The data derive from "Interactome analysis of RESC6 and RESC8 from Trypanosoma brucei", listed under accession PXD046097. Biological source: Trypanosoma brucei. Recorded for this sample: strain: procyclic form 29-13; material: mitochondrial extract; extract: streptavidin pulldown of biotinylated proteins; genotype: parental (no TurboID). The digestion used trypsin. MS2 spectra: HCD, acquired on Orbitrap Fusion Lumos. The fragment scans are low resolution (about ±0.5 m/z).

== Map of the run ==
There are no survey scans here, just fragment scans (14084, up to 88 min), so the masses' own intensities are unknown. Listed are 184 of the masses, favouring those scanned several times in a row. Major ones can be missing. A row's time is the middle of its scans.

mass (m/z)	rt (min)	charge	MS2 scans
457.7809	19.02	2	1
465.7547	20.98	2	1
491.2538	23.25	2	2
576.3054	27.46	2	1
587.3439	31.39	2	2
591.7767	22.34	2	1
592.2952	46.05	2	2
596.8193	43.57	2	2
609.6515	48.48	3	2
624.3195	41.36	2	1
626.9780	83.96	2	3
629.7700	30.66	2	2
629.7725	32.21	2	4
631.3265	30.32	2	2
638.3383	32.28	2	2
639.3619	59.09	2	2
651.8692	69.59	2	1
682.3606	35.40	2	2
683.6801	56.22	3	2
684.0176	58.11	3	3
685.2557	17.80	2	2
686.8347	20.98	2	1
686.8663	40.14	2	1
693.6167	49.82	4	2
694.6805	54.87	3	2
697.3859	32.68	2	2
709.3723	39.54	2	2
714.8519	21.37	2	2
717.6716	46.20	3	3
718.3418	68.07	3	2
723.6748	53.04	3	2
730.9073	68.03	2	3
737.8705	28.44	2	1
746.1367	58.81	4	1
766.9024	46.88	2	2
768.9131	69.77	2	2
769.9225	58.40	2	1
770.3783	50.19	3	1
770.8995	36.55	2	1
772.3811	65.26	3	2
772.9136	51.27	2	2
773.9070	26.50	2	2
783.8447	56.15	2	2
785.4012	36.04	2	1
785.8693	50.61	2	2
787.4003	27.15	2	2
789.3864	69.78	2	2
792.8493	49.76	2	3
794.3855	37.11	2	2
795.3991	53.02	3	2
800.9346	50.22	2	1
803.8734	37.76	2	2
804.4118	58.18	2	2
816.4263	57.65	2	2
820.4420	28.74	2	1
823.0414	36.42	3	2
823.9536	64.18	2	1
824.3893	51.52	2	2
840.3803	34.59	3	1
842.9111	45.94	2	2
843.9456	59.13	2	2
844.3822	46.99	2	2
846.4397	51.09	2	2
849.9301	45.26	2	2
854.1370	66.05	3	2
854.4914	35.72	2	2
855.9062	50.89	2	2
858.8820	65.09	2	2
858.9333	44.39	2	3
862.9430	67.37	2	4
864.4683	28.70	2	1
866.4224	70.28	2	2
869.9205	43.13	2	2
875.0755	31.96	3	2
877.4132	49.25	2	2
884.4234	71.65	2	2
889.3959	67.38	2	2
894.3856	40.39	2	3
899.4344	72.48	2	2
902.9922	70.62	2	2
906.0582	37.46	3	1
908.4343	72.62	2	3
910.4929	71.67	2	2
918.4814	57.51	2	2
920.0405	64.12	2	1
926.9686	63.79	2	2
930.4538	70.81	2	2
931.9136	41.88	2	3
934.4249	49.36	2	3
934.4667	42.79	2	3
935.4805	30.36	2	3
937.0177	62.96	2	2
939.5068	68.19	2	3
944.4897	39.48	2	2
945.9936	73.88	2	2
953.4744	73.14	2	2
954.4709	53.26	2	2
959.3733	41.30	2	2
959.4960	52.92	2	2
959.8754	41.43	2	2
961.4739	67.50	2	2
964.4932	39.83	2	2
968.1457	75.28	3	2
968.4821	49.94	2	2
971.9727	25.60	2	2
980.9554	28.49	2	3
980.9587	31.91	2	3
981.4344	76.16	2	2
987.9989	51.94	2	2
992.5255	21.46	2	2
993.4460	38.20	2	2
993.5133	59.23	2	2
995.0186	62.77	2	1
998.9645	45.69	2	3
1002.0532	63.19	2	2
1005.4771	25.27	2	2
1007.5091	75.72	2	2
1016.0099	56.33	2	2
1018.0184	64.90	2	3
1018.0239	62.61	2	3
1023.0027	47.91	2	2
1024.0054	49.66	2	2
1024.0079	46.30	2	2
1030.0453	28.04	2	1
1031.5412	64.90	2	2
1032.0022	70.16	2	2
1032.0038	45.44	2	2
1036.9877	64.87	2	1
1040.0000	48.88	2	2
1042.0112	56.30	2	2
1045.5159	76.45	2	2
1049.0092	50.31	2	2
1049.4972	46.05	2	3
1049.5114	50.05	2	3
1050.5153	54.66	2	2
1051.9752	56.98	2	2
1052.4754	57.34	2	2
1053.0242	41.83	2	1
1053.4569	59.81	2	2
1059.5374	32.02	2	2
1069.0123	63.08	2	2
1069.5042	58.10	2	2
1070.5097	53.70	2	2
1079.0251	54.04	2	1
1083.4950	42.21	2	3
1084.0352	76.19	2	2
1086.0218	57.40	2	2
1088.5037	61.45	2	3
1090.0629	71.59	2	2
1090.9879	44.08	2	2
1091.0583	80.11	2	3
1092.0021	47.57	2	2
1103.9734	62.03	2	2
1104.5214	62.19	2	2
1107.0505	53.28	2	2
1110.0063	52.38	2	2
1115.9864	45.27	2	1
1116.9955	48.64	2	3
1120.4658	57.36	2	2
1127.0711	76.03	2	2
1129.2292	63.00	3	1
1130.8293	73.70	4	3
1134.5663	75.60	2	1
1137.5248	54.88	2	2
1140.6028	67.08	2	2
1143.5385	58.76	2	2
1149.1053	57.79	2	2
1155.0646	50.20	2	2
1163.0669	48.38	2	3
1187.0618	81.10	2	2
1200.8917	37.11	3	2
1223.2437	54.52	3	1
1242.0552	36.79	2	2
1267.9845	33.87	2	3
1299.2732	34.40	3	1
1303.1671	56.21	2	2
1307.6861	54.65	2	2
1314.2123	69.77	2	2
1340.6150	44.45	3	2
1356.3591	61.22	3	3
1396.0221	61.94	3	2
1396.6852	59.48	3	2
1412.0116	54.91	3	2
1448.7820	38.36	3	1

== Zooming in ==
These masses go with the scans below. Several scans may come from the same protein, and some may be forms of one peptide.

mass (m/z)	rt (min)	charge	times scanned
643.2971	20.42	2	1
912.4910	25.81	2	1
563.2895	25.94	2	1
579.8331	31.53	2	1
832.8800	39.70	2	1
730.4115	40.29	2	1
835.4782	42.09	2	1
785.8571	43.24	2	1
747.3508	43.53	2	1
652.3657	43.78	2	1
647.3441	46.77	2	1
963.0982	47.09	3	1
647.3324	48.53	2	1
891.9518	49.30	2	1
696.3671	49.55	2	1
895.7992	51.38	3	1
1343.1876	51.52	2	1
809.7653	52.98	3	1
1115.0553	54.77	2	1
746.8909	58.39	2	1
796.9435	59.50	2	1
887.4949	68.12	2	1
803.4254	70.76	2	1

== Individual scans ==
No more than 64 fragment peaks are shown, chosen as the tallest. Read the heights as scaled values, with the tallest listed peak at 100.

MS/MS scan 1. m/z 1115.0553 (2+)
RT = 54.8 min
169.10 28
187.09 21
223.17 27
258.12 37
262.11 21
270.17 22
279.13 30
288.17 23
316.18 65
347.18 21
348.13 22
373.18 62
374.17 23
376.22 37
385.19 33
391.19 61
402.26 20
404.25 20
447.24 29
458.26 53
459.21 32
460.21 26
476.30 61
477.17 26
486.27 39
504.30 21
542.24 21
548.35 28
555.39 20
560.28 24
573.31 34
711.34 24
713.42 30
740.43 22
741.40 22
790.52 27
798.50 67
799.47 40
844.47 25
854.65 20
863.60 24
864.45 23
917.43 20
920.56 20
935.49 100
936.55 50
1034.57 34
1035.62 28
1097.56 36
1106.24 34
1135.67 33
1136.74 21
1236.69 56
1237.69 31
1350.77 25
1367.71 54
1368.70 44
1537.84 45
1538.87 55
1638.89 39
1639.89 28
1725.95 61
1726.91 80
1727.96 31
Peak annotations: y3 = 376.22; y4 = 447.24; y5 = 548.35; y6 = 711.34; y7 = 798.50; y8 = 935.49; y9 = 1034.57; y10 = 1135.67; y11 = 1236.69; y12 = 1367.71; y14 = 1537.84; y15 = 1638.89; y16 = 1725.95; y16++ = 863.60; b2 = 187.09; b4 = 391.19; b5 = 504.30; y8-H2O = 917.43; y12-NH3 = 1350.77; y16-H2O++ = 854.65; b2-H2O = 169.10; b3-H2O = 316.18; b4-H2O = 373.18; b5-H2O = 486.27; b6-H2O = 573.31; b9-H2O = 844.47; a5 = 476.30; precursor-H2O++ = 1106.24; b4-H2O isotope = 374.17; y7 isotope = 799.47; y8 isotope = 936.55; y9 isotope = 1035.62; y10 isotope = 1136.74; y11 isotope = 1237.69; y12 isotope = 1368.70; y15 isotope = 1639.89; y16 isotope = 1726.91
Best candidate: EGFGISTGLMTTVHSYTATQK, probability 99%
Protein: Glyceraldehyde-3-phosphate dehydrogenase, glycosomal (P22512)

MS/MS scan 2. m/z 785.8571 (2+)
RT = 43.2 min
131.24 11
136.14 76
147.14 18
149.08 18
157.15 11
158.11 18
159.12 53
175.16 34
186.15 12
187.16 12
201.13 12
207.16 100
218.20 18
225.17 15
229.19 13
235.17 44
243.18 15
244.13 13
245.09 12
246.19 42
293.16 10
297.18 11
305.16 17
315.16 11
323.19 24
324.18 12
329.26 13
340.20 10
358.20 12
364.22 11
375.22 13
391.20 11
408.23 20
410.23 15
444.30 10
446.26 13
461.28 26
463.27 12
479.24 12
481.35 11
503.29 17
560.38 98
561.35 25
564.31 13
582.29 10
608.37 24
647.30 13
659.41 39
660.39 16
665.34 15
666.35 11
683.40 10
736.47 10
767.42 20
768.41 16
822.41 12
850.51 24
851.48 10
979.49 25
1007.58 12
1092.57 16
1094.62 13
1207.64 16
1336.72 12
Peak annotations: y1 = 147.14; y2 = 218.20; y4 = 461.28; y5 = 608.37; y6 = 736.47; y7 = 850.51; y8 = 979.49; y9 = 1092.57; y10 = 1207.64; y11 = 1336.72; b2 = 235.17; b3 = 364.22; b4 = 479.24; y2-NH3 = 201.13; y3-H2O = 329.26; y4-NH3 = 444.30; a2 = 207.16; a5 = 564.31; imm(Y) = 136.14; y7 isotope = 851.48
Best candidate: AYEDLENQFNEAK, probability 99%
Protein: Uncharacterized protein (Tb11.01.2310, Q383M5)

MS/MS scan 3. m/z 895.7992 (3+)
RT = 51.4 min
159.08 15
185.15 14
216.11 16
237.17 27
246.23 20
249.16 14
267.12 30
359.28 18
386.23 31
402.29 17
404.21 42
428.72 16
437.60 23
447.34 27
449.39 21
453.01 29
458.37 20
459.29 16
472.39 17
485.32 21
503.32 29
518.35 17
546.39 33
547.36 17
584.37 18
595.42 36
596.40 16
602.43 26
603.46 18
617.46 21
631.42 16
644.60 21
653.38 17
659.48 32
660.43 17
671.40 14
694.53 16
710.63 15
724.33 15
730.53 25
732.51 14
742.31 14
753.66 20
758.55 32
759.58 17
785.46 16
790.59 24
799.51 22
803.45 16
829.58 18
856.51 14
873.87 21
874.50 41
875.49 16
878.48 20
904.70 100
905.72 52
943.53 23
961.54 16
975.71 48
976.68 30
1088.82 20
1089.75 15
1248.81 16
Peak annotations: y2 = 246.23; y3 = 359.28; y4 = 458.37; y5 = 595.42; y6 = 694.53; y8 = 904.70; y8++ = 453.01; y9 = 975.71; y10 = 1088.82; y11 = 1248.81; y13++ = 732.51; b2 = 267.12; b3 = 404.21; b4 = 503.32; b5 = 602.43; b7 = 803.45; b7++ = 402.29; b8 = 874.50; b9 = 961.54; b14++ = 799.51; b2-H2O = 249.16; b3-H2O = 386.23; b4-H2O = 485.32; b5-H2O = 584.37; b6-H2O = 671.40; b7-H2O = 785.46; b9-H2O = 943.53; b12-H2O++ = 653.38; y7-NH3 or b14-H2O++ = 790.59; y5 isotope = 596.40; b8 isotope = 875.49; y8 isotope = 905.72; y9 isotope = 976.68; y10 isotope = 1089.75
Best candidate: EHHVVSNASC(cam)TTNC(cam)LAPLVHVLVK, probability 99%
Protein: a variant or close relative of Glyceraldehyde-3-phosphate dehydrogenase, glycosomal (P22512)

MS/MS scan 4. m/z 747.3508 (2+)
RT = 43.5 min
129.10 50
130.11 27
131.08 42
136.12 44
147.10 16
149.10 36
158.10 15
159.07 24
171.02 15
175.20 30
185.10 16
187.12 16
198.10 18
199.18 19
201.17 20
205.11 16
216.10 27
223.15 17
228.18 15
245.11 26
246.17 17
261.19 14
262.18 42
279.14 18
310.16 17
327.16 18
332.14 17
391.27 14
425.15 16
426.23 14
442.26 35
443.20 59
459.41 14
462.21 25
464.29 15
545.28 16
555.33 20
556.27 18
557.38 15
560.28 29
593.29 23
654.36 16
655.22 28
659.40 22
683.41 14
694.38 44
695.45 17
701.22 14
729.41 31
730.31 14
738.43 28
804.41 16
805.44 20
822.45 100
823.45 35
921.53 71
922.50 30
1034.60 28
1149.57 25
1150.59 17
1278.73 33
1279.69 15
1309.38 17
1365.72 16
Peak annotations: y1 = 175.20; y2 = 262.18; y3 = 391.27; y4 = 462.21; y5 = 593.29; y6 = 694.38; y7 = 822.45; y8 = 921.53; y9 = 1034.60; y10 = 1149.57; y11 = 1278.73; y12 = 1365.72; y12++ = 683.41; b2 = 216.10; y1-NH3 = 158.10; y7-H2O = 804.41; y7-NH3 = 805.44; b2-H2O = 198.10; b2-NH3 = 199.18; b3-H2O = 327.16; b4-H2O = 442.26; b4-NH3 = 443.20; b5-H2O = 555.33; b6-H2O = 654.36; a5 = 545.28; precursor-H2O++ = 738.43; y6 isotope = 695.45; y7 isotope = 823.45; y8 isotope = 922.50; y10 isotope = 1150.59; y11 isotope = 1279.69
Best candidate: QSEDLVQTMAESR, probability 99%
Protein: Dynein heavy chain, putative (Tb04.5E12.710, Q580B5)

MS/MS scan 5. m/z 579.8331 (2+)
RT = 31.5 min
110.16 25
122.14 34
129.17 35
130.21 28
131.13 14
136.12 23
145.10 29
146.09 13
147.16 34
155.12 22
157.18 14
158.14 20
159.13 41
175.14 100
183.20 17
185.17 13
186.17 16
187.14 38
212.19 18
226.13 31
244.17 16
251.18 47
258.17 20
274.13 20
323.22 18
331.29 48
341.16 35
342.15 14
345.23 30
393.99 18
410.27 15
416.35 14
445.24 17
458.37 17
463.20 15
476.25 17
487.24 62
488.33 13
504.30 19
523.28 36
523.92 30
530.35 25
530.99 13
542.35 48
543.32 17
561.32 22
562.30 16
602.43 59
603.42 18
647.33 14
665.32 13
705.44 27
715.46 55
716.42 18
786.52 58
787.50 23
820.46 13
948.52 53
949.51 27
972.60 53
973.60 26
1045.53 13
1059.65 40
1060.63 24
Peak annotations: y1 = 175.14; y3 = 416.35; y5 = 602.43; y6 = 715.46; y7 = 786.52; y7++ = 393.99; y8++ = 458.37; y9 = 972.60; y10 = 1059.65; y10++ = 530.35; b2 = 187.14; b3 = 244.17; y1-H2O = 157.18; y1-NH3 = 158.14; b3-H2O = 226.13; a2 = 159.13; a4 = 345.23; y4 or y9++ = 487.24; y5 isotope = 603.42; y6 isotope = 716.42; y7 isotope = 787.50; y9 isotope = 973.60; y10 isotope = 1060.63
Best candidate: VSGEAIDALKR, probability 99%
Protein: Calcium-binding protein, putative (Tb06.5F5.200, Q583R2)

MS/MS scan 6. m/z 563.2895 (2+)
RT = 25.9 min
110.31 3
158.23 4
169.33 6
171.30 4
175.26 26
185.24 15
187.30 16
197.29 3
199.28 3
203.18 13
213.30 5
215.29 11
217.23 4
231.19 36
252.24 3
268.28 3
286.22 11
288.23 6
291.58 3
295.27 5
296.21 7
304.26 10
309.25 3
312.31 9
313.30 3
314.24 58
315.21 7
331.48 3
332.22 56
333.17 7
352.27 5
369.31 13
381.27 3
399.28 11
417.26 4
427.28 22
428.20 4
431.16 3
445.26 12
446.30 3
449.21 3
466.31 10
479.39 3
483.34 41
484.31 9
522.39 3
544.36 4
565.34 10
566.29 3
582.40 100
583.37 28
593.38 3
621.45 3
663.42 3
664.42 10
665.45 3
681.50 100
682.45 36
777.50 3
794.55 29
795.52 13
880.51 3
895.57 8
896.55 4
Peak annotations: y1 = 175.26; y2 = 312.31; y3 = 369.31; y4 = 483.34; y5 = 582.40; y6 = 681.50; y7 = 794.55; y8 = 895.57; b2 = 231.19; b3 = 332.22; b4 = 445.26; b5 = 544.36; y1-NH3 = 158.23; y2-NH3 = 295.27; y3-NH3 = 352.27; y4-NH3 = 466.31; y5-NH3 = 565.34; y6-H2O = 663.42; y6-NH3 = 664.42; y7-NH3 = 777.50; b3-H2O = 314.24; b4-H2O = 427.28; a2 = 203.18; a3 = 304.26; a4 = 417.26; imm(H) = 110.31; b4-H2O isotope = 428.20; b4 isotope = 446.30; y4 isotope = 484.31; y5-NH3 isotope = 566.29; y5 isotope = 583.37; y6-NH3 isotope = 665.45; y6 isotope = 682.45; y7 isotope = 795.52; y8 isotope = 896.55
Best candidate: DDTLVVNGHR, probability 99%
Protein: Glyceraldehyde-3-phosphate dehydrogenase, glycosomal (P22512)

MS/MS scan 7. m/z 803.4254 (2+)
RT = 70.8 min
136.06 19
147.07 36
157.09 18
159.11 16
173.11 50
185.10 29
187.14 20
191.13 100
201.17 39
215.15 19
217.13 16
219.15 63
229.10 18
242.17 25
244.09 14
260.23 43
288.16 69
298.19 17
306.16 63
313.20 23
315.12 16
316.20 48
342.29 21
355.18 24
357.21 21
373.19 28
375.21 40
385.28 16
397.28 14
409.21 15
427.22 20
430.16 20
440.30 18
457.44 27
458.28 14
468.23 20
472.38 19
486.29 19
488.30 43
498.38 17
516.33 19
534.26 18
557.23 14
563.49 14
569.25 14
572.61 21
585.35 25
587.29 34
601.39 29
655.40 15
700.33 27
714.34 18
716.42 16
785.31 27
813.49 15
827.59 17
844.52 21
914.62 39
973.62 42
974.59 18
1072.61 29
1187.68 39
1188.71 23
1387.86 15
Peak annotations: y1 = 147.07; y2 = 260.23; y3 = 375.21; y4 = 488.30; y5 = 601.39; y6 = 716.42; y7 = 844.52; y8 = 973.62; y9 = 1072.61; y10 = 1187.68; y12 = 1387.86; b2 = 219.15; b3 = 306.16; b5 = 534.26; y2-H2O = 242.17; y3-H2O = 357.21; b2-H2O = 201.17; b3-H2O = 288.16; b5-H2O = 516.33; a2 = 191.13; y8 isotope = 974.59; y10 isotope = 1188.71
Best candidate: AFSLDVEQDIIDIK, probability 99%
Protein: Dynein heavy chain, putative (Tb04.5E12.710, Q580B5)

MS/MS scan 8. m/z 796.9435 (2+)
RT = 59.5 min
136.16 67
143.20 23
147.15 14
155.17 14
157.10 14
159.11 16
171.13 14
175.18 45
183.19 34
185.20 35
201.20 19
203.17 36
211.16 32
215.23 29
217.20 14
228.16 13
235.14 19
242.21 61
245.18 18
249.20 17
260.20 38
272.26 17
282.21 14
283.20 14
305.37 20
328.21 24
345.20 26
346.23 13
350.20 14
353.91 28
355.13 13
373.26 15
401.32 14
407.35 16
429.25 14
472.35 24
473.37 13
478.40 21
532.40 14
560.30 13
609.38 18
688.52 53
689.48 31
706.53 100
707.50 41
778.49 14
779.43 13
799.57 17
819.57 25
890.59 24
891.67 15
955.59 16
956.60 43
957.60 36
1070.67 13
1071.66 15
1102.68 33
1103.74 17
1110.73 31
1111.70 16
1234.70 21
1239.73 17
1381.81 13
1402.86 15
Peak annotations: y1 = 147.15; y2 = 260.20; y3 = 407.35; y4 = 478.40; y6 = 688.52; y10 = 1102.68; b2 = 215.23; b3 = 328.21; y2-H2O = 242.21; y7-NH3 = 799.57; imm(Y) = 136.16; y6 isotope = 689.48; y10 isotope = 1103.74
Best candidate: VDLYGTQQPIAFLK, probability 99%
Protein: Dynein heavy chain, putative (Tb04.5E12.710, Q580B5)

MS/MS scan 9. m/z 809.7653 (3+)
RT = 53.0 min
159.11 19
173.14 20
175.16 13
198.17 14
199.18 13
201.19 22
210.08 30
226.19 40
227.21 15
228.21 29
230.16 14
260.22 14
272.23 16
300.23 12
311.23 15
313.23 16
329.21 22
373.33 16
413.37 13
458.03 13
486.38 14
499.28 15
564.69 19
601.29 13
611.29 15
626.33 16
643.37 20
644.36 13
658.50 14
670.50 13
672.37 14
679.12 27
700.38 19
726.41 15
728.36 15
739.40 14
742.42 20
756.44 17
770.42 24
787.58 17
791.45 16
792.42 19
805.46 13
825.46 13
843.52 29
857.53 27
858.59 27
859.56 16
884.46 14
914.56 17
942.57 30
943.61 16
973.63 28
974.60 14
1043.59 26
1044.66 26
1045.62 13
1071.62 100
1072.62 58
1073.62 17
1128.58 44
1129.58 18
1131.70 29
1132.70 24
Peak annotations: y2 = 260.22; y3 = 373.33; y4 = 486.38; y6 = 658.50; y7 = 787.58; y8 = 858.59; y9 = 973.63; y10 = 1044.66; y11 = 1131.70; y13++ = 679.12; b6 = 742.42; b8 = 942.57; b9 = 1071.62; b7-H2O = 825.46; a8 = 914.56; a9 = 1043.59; b7 or y16++ = 843.52; y8 isotope = 859.56; b8 isotope = 943.61; y9 isotope = 974.60; y10 isotope = 1045.62; b9 isotope = 1072.62; y11 isotope = 1132.70
Best candidate: VDERLETVEPQSADAETALLLK, probability 99%
Protein: Uncharacterized protein (Tb11.01.2310, Q383M5)

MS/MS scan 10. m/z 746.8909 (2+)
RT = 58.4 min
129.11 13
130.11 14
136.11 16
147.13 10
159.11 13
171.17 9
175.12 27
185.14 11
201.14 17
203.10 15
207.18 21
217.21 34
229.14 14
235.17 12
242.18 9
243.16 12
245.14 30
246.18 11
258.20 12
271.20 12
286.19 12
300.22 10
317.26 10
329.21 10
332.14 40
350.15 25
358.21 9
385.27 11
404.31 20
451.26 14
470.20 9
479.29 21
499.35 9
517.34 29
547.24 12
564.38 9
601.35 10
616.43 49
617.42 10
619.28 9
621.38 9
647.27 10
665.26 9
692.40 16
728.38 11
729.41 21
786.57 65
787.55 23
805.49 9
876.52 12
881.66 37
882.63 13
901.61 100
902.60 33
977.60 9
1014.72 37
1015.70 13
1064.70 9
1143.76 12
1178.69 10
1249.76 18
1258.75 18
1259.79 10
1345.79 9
Peak annotations: y1 = 175.12; y3 = 317.26; y4 = 404.31; y5 = 517.34; y6 = 616.43; y7 = 729.41; y8 = 786.57; y9 = 901.61; y10 = 1014.72; y11 = 1143.76; y12 = 1258.75; y13 = 1345.79; b2 = 235.17; b3 = 350.15; b4 = 479.29; y3-NH3 = 300.22; y5-H2O = 499.35; b2-H2O = 217.21; b3-H2O = 332.14; a2 = 207.18; a4 = 451.26; a5 = 564.38; y6 isotope = 617.42; y8 isotope = 787.55; y9 isotope = 902.60; y10 isotope = 1015.70; y12 isotope = 1259.79
Best candidate: FSDEIDGIVLSAAR, probability 99%
Protein: Dynein heavy chain, putative (Tb04.5E12.710, Q580B5)

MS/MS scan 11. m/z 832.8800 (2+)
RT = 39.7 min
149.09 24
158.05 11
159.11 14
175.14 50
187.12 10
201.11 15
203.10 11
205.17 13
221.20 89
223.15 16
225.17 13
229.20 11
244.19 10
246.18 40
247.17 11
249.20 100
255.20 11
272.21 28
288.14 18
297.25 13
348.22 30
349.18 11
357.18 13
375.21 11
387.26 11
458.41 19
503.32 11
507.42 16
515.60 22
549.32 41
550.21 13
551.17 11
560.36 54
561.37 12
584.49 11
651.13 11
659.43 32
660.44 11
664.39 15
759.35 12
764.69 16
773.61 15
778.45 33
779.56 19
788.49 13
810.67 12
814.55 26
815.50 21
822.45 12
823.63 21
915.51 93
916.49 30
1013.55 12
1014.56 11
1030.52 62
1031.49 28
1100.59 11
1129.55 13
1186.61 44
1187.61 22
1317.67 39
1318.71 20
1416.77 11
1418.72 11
Peak annotations: y1 = 175.14; y2 = 272.21; y4 = 549.32; y5 = 664.39; y6 = 778.45; y7 = 915.51; y7++ = 458.41; y8 = 1030.52; y9 = 1129.55; y10 = 1186.61; y11 = 1317.67; y11++ = 659.43; y12 = 1416.77; b2 = 249.20; b3 = 348.22; y2-NH3 = 255.20; y13-H2O++ = 773.61; a2 = 221.20; y4 isotope = 550.21; y6 isotope = 779.56; y7 isotope = 916.49; y8 isotope = 1031.49; y10 isotope = 1187.61; y11 isotope = 1318.71
Best candidate: TFVMGVN(deam)HNDYNPR, probability 75% / TFVMGVNHN(deam)DYNPR, probability 20%
The doubt is over which residue is modified.
Protein: Glyceraldehyde-3-phosphate dehydrogenase, glycosomal (P22512) (or a close relative)

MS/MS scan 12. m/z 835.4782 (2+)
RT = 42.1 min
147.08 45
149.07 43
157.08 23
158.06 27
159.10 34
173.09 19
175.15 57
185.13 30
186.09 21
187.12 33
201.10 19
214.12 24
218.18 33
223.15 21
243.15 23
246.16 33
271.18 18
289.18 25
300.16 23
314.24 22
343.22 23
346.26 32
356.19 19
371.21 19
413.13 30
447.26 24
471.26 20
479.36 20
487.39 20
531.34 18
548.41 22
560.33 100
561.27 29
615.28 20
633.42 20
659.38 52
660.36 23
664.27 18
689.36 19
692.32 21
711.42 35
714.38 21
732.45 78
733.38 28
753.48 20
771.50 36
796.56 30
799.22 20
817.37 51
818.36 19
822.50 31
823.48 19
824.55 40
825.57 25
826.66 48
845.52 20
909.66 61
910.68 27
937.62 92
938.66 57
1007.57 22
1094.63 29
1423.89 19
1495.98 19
Peak annotations: y1 = 147.08; y2 = 218.18; y3 = 289.18; y4 = 346.26; y5 = 447.26; y6 = 548.41; y8 = 732.45; y9 = 845.52; b3 = 271.18; b5 = 413.13; b8 = 711.42; b9 = 824.55; b10 = 937.62; y2-NH3 = 201.10; y6-NH3 = 531.34; y8-H2O = 714.38; a3 = 243.15; a4 = 314.24; y8 isotope = 733.38; b9 isotope = 825.57; b10 isotope = 938.66
Best candidate: GGRAAALNIIPSTTGAAK as its M+1 isotope, probability 99%
Protein: Glyceraldehyde-3-phosphate dehydrogenase, glycosomal (P22512)

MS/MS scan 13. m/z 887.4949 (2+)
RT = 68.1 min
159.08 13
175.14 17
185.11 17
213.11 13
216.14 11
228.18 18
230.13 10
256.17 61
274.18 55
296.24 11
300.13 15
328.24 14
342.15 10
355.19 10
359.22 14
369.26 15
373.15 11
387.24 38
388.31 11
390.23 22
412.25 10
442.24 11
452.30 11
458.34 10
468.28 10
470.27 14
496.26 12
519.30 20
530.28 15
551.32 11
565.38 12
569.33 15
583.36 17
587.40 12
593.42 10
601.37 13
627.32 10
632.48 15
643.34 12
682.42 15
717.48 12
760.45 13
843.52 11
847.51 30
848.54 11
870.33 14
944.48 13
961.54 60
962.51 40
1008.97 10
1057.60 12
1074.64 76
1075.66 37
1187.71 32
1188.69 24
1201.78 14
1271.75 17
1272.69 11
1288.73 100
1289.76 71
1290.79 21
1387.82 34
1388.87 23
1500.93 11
Peak annotations: y3 = 390.23; y4 = 519.30; y5 = 632.48; y6 = 760.45; y7 = 847.51; y8 = 961.54; y9 = 1074.64; y10 = 1187.71; y11 = 1288.73; y12 = 1387.82; y13 = 1500.93; b3 = 274.18; b4 = 387.24; b6 = 587.40; y3-NH3 = 373.15; y8-NH3 = 944.48; y9-NH3 = 1057.60; y11-NH3 = 1271.75; b3-H2O = 256.17; b4-H2O = 369.26; b5-H2O = 468.28; b6-H2O = 569.33; b7-H2O = 682.42; a4 = 359.22; a5 = 458.34; b2 or y1 = 175.14; b4 isotope = 388.31; y7 isotope = 848.54; y8 isotope = 962.51; y9 isotope = 1075.66; y10 isotope = 1188.69; y11-NH3 isotope = 1272.69; y11 isotope = 1289.76; y12 isotope = 1388.87
Best candidate: SSVLVTLLNSQLENTR, probability 99%
Protein: Uncharacterized protein (Tb11.01.2310, Q383M5)

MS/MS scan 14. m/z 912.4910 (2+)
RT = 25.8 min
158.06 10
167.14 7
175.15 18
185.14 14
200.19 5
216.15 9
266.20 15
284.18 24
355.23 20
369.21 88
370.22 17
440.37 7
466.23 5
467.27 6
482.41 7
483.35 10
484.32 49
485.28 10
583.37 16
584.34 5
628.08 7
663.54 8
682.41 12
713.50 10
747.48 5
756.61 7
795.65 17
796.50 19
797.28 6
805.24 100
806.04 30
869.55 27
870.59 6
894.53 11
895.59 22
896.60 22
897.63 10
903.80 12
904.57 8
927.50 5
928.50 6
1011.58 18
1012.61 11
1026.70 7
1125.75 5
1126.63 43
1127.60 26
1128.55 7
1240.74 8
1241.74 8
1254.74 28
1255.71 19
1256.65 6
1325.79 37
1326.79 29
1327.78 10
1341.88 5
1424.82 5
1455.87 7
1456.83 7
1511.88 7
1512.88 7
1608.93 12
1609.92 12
Peak annotations: y1 = 175.15; y3 = 369.21; y4 = 484.32; y5 = 583.37; y6 = 682.41; y8 = 896.60; y9 = 1011.58; y10 = 1126.63; y11 = 1254.74; y11++ = 628.08; y12 = 1325.79; y12++ = 663.54; y13 = 1424.82; y14 = 1511.88; y14++ = 756.61; y15 = 1608.93; y15++ = 805.24; b2 = 216.15; b9 = 928.50; b12 = 1241.74; b14 = 1455.87; b15 = 1512.88; y4-H2O = 466.23; y4-NH3 = 467.27; y14-H2O++ = 747.48; b5-NH3 = 482.41; b8-NH3 = 796.50; b11-NH3 = 1125.75; y7 or b8-H2O = 795.65; precursor-H2O++ = 903.80; y3 isotope = 370.22; y4 isotope = 485.28; y5 isotope = 584.34; y8 isotope = 897.63; y10 isotope = 1127.60; y11 isotope = 1255.71; y12 isotope = 1326.79; b14 isotope = 1456.83; y15 isotope = 1609.92
Best candidate: SKPSVAKDDTLVVN(deam)GHR, probability 98%
Protein: Glyceraldehyde-3-phosphate dehydrogenase, glycosomal (P22512)

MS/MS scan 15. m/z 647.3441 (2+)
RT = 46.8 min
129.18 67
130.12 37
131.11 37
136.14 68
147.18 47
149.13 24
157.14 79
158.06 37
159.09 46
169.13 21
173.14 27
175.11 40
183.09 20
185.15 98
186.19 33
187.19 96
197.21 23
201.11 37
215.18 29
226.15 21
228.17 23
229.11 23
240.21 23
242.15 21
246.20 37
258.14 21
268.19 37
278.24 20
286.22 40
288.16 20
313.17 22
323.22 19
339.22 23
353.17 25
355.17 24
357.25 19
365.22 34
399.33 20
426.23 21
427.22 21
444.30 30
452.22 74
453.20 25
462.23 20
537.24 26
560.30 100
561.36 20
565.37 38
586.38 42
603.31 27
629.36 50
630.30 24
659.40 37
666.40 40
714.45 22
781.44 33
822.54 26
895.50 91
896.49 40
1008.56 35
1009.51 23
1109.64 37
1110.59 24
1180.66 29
Peak annotations: y1 = 147.18; y2 = 278.24; y3 = 365.22; y4 = 452.22; y5 = 565.37; y6 = 666.40; y7 = 781.44; y8 = 895.50; y9 = 1008.56; y10 = 1109.64; y11 = 1180.66; b2 = 185.15; b3 = 286.22; b4 = 399.33; y1-H2O = 129.18; b3-H2O = 268.19; a2 = 157.14; a3 = 258.14; y4 isotope = 453.20; y8 isotope = 896.49; y9 isotope = 1009.51; y10 isotope = 1110.59
Best candidate: IATLNDTISSMK, probability 99%
Protein: Uncharacterized protein (Tb11.01.2310, Q383M5)

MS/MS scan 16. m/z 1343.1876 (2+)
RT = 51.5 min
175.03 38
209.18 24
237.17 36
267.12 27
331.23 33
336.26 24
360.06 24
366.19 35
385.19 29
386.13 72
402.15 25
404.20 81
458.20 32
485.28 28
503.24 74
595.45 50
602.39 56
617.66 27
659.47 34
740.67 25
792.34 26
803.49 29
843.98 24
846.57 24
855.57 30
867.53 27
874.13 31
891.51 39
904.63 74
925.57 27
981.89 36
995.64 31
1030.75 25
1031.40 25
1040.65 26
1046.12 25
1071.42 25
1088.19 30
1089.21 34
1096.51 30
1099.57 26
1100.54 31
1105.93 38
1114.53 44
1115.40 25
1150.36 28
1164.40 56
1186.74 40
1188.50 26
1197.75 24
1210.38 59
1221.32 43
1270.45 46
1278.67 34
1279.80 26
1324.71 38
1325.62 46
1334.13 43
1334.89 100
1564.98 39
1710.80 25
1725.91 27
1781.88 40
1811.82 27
Same neutral mass as scan 3, at another charge and at about the same time. The peaks in common include scan 3's b2, b3, b4, b5, b7, y4, y5 and y8.
Peak annotations: y4 = 458.20; y5 = 595.45; y8 = 904.63; y14 = 1564.98; y16 = 1811.82; y22++ = 1210.38; y23++ = 1278.67; b2 = 267.12; b3 = 404.20; b4 = 503.24; b5 = 602.39; b7 = 803.49; b15 = 1710.80; b16 = 1781.88; b16++ = 891.51; b19++ = 1046.12; b21++ = 1164.40; b3-H2O = 386.13; b4-H2O = 485.28; a8 = 846.57; precursor-H2O++ = 1334.13
Best candidate: EHHVVSNASC(cam)TTNC(cam)LAPLVHVLVK, probability 99%
Protein: a variant or close relative of Glyceraldehyde-3-phosphate dehydrogenase, glycosomal (P22512)

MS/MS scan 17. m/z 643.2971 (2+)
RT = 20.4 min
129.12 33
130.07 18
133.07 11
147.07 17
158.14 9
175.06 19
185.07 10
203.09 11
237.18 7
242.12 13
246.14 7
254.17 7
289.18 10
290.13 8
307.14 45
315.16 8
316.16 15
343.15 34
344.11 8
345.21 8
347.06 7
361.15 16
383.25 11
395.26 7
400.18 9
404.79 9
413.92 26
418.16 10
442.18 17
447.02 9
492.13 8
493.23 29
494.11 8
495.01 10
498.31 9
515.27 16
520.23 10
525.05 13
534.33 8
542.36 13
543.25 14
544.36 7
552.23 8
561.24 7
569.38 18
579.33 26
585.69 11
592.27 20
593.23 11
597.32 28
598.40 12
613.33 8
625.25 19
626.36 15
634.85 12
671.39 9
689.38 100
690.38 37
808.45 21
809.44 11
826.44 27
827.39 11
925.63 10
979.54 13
Peak annotations: y1 = 147.07; y2 = 307.14; y4 = 493.23; y5 = 592.27; y6 = 689.38; y7 = 826.44; y7++ = 413.92; y10++ = 542.36; b2 = 203.09; b4 = 361.15; b6 = 597.32; b10 = 979.54; y1-H2O = 129.12; y2-H2O = 289.18; y3-H2O = 418.16; b2-H2O = 185.07; b3-H2O = 242.12; b4-H2O = 343.15; b5-H2O = 442.18; b6-H2O = 579.33; b11-H2O++ = 561.24; a2 = 175.06; y4 isotope = 494.11; b6 isotope = 598.40; y6 isotope = 690.38; y7 isotope = 827.39
Best candidate: DSGTVHPVGEC(cam)K, probability 99%
Protein: EFHB C-terminal EF-hand domain-containing protein (Tb11.01.1850, Q383S0)

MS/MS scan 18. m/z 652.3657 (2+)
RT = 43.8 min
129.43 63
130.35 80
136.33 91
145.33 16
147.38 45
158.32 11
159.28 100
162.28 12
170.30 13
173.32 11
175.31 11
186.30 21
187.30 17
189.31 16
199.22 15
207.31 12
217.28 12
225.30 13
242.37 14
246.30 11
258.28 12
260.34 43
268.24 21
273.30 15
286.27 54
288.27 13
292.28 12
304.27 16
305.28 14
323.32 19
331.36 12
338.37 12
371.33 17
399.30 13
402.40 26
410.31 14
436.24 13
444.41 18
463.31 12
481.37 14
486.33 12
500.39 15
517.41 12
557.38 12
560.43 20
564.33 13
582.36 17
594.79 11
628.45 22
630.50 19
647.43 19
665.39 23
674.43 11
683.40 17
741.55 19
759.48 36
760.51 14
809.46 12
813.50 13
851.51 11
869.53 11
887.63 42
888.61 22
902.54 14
Peak annotations: y1 = 147.38; y2 = 260.34; y3 = 331.36; y4 = 402.40; y5 = 517.41; y6 = 630.50; y7 = 759.48; y8 = 887.63; y8++ = 444.41; b2 = 217.28; b3 = 304.27; b6 = 674.43; b8 = 902.54; y5-NH3 = 500.39; y7-H2O = 741.55; b2-H2O = 199.22; b3-H2O = 286.27; b4-H2O = 399.30; y7 isotope = 760.51; y8 isotope = 888.61
Best candidate: DTSIKEIDAALK, probability 99%
Protein: Glyceraldehyde-3-phosphate dehydrogenase, glycosomal (P22512)

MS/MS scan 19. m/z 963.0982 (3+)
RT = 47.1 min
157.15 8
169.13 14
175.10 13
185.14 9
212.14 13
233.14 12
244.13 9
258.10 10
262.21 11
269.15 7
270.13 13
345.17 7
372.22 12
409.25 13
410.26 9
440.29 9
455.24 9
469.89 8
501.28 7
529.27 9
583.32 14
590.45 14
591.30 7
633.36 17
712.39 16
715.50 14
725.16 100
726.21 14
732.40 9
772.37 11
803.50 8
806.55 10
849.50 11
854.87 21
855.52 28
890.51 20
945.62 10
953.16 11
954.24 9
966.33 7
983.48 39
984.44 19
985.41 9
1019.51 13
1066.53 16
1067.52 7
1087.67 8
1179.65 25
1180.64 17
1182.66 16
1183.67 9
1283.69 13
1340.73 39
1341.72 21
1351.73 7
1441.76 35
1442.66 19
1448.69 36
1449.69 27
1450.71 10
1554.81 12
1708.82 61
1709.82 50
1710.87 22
Peak annotations: no ion series assigned
Best candidate: unassigned

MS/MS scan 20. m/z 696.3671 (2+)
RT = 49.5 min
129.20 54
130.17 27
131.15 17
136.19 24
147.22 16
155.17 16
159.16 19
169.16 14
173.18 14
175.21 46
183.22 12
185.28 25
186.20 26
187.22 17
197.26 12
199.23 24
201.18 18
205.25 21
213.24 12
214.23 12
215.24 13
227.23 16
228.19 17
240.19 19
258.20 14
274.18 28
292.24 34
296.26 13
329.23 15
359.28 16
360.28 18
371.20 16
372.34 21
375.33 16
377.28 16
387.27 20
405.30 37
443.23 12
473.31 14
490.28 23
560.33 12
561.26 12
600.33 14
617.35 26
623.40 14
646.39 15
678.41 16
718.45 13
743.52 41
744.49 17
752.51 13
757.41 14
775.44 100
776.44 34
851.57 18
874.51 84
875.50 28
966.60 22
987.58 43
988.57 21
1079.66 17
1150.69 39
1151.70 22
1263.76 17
Peak annotations: y1 = 175.21; y5 = 617.35; y6 = 718.45; y7 = 775.44; y8 = 874.51; y9 = 987.58; b2 = 205.25; b3 = 292.24; y5-NH3 = 600.33; b3-H2O = 274.18; a4 = 377.28; a5 = 490.28; b4-H2O or y3-H2O = 387.27; y3 or b4 = 405.30; y7-H2O or b8-H2O = 757.41; y7 isotope = 776.44; y8 isotope = 875.50; y9 isotope = 988.57
Best candidate: FGSLLVGTPDTER, probability 99%
Protein: Dynein heavy chain, putative (Tb04.5E12.710, Q580B5)

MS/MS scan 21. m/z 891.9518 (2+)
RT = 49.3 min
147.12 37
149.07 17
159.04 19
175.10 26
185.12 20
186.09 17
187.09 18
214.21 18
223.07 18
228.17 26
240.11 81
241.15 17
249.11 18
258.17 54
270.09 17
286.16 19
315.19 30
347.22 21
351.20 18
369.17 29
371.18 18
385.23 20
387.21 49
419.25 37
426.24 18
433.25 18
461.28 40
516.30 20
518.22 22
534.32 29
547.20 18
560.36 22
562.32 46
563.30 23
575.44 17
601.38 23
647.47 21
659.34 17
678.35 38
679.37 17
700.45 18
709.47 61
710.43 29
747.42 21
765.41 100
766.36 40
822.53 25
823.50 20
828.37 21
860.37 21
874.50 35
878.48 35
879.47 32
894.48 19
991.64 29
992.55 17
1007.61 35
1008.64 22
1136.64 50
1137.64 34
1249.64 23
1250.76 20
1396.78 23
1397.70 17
Peak annotations: y1 = 147.12; y3 = 347.22; y4 = 461.28; y5 = 562.32; y6 = 709.47; y7 = 822.53; y9 = 1007.61; y10 = 1136.64; y11 = 1249.64; y12 = 1396.78; b2 = 258.17; b3 = 387.21; b4 = 534.32; b5 = 647.47; b2-H2O = 240.11; b3-H2O = 369.17; b4-H2O = 516.30; y6 isotope = 710.43; y9 isotope = 1008.64; y10 isotope = 1137.64; y11 isotope = 1250.76; y12 isotope = 1397.70
Best candidate: EKEFIENAIFTNAEK, probability 99%
Protein: Uncharacterized protein (Tb11.01.2310, Q383M5)

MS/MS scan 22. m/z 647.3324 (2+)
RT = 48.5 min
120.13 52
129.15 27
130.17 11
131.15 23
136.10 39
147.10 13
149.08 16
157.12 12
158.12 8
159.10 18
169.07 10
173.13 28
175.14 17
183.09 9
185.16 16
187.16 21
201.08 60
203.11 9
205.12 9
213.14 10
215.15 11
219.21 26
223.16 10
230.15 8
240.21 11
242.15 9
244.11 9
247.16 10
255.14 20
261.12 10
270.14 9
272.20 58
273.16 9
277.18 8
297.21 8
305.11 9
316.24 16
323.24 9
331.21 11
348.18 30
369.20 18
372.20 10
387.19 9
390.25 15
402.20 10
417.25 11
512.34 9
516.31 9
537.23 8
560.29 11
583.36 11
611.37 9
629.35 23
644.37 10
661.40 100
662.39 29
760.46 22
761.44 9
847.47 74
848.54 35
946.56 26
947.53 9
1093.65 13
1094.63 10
Peak annotations: y1 = 175.14; y2 = 272.20; y5 = 661.40; y6 = 760.46; y7 = 847.47; y8 = 946.56; y9 = 1093.65; b2 = 201.08; b3 = 348.18; y1-H2O = 157.12; y2-NH3 = 255.14; y5-NH3 = 644.37; b2-H2O = 183.09; b5-H2O = 516.31; a2 = 173.13; imm(F) = 120.13; imm(Y) = 136.10; y5 isotope = 662.39; y6 isotope = 761.44; y7 isotope = 848.54; y8 isotope = 947.53; y9 isotope = 1094.63
Best candidate: AEFVSVPYEPR, probability 99%
Protein: Dynein heavy chain, putative (Tb04.5E12.710, Q580B5)

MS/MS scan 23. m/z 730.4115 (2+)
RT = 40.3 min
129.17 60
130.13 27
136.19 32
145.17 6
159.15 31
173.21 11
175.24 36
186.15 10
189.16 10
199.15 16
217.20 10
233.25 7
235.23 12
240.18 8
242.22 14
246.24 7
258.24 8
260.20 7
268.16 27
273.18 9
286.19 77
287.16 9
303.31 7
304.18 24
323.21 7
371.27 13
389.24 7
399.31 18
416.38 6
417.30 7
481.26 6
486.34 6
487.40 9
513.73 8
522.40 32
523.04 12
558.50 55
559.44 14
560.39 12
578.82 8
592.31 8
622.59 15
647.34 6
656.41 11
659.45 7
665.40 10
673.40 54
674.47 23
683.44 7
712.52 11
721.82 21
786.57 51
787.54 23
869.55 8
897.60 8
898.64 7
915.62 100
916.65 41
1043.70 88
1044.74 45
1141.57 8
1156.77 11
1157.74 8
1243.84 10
Compared with scan 18, the neutral mass is about 156.09 Da heavier. Recurring here: scan 18's b2, b3 and b6. Shifted by that mass: scan 18's y1 to 303.31 (y2 here), y2 to 416.38 (y3 here), y3 to 487.40 (y4 here), y4 to 558.50 (y5 here), y5 to 673.40 (y6 here).
Peak annotations: y1 = 175.24; y2 = 303.31; y3 = 416.38; y4 = 487.40; y5 = 558.50; y6 = 673.40; y7 = 786.57; y8 = 915.62; y9 = 1043.70; y9++ = 522.40; y10 = 1156.77; y11 = 1243.84; y11++ = 622.59; b2 = 217.20; b3 = 304.18; b4 = 417.30; b6 = 674.47; b7 = 787.54; b11 = 1157.74; y8-H2O = 897.60; b2-H2O = 199.15; b3-H2O = 286.19; b4-H2O = 399.31; b6-H2O = 656.41; a2 = 189.16; a4 = 389.24; precursor-H2O++ = 721.82; y5 isotope = 559.44; y8 isotope = 916.65; y9 isotope = 1044.74
Best candidate: DTSIKEIDAALKR, probability 99%
Protein: Glyceraldehyde-3-phosphate dehydrogenase, glycosomal (P22512)

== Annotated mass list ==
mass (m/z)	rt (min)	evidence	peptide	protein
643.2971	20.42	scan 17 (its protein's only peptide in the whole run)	DSGTVHPVGEC(cam)K	EFHB C-terminal EF-hand domain-containing protein (Q383S0) (rests on one peptide)
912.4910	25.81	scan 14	SKPSVAKDDTLVVN(deam)GHR	Glyceraldehyde-3-phosphate dehydrogenase, glycosomal (P22512)
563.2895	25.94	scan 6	DDTLVVNGHR	Glyceraldehyde-3-phosphate dehydrogenase, glycosomal (P22512)
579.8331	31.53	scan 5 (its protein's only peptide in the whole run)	VSGEAIDALKR	Tb06.5F5.200 (rests on one peptide)
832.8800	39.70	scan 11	TFVMGVN(deam)HNDYNPR (site uncertain)	Glyceraldehyde-3-phosphate dehydrogenase, glycosomal (P22512) (or a close relative)
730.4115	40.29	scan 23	DTSIKEIDAALKR	Glyceraldehyde-3-phosphate dehydrogenase, glycosomal (P22512)
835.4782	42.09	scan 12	GGRAAALNIIPSTTGAAK as its M+1 isotope	Glyceraldehyde-3-phosphate dehydrogenase, glycosomal (P22512)
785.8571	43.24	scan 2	AYEDLENQFNEAK	Uncharacterized protein (Q383M5)
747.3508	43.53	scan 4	QSEDLVQTMAESR	Tb04.5E12.710
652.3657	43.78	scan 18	DTSIKEIDAALK	Glyceraldehyde-3-phosphate dehydrogenase, glycosomal (P22512)
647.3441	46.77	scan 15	IATLNDTISSMK	Uncharacterized protein (Q383M5)
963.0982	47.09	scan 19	unlabelled	-
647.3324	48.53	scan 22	AEFVSVPYEPR	Tb04.5E12.710
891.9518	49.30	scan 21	EKEFIENAIFTNAEK	Uncharacterized protein (Q383M5)
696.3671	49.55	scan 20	FGSLLVGTPDTER	Tb04.5E12.710
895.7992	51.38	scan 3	EHHVVSNASC(cam)TTNC(cam)LAPLVHVLVK	a variant or close relative of Glyceraldehyde-3-phosphate dehydrogenase, glycosomal (P22512)
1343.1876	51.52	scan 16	EHHVVSNASC(cam)TTNC(cam)LAPLVHVLVK	a variant or close relative of Glyceraldehyde-3-phosphate dehydrogenase, glycosomal (P22512)
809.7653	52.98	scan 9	VDERLETVEPQSADAETALLLK	Uncharacterized protein (Q383M5)
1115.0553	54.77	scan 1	EGFGISTGLMTTVHSYTATQK	Glyceraldehyde-3-phosphate dehydrogenase, glycosomal (P22512)
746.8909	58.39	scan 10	FSDEIDGIVLSAAR	Tb04.5E12.710
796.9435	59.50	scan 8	VDLYGTQQPIAFLK	Tb04.5E12.710
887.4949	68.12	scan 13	SSVLVTLLNSQLENTR	Uncharacterized protein (Q383M5)
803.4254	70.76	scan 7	AFSLDVEQDIIDIK	Tb04.5E12.710

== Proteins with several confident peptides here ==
- Scans 1, 3, 6, 11, 12, 14, 16, 18 and 23: 8 peptides of Glyceraldehyde-3-phosphate dehydrogenase, glycosomal (P22512) or of its close relatives.
- Scans 2, 9, 13, 15 and 21: 5 peptides of Uncharacterized protein (Tb11.01.2310, Q383M5). These scans cover residues 180-192, 199-220, 250-265, 520-534 and 677-688 of its 855 residues.
- Scans 4, 7, 8, 10, 20 and 22: 6 peptides of Dynein heavy chain, putative (Tb04.5E12.710, Q580B5). These scans cover residues 1039-1052, 1299-1312, 1330-1340, 2351-2363, 2468-2481 and 3529-3541 of its 4448 residues.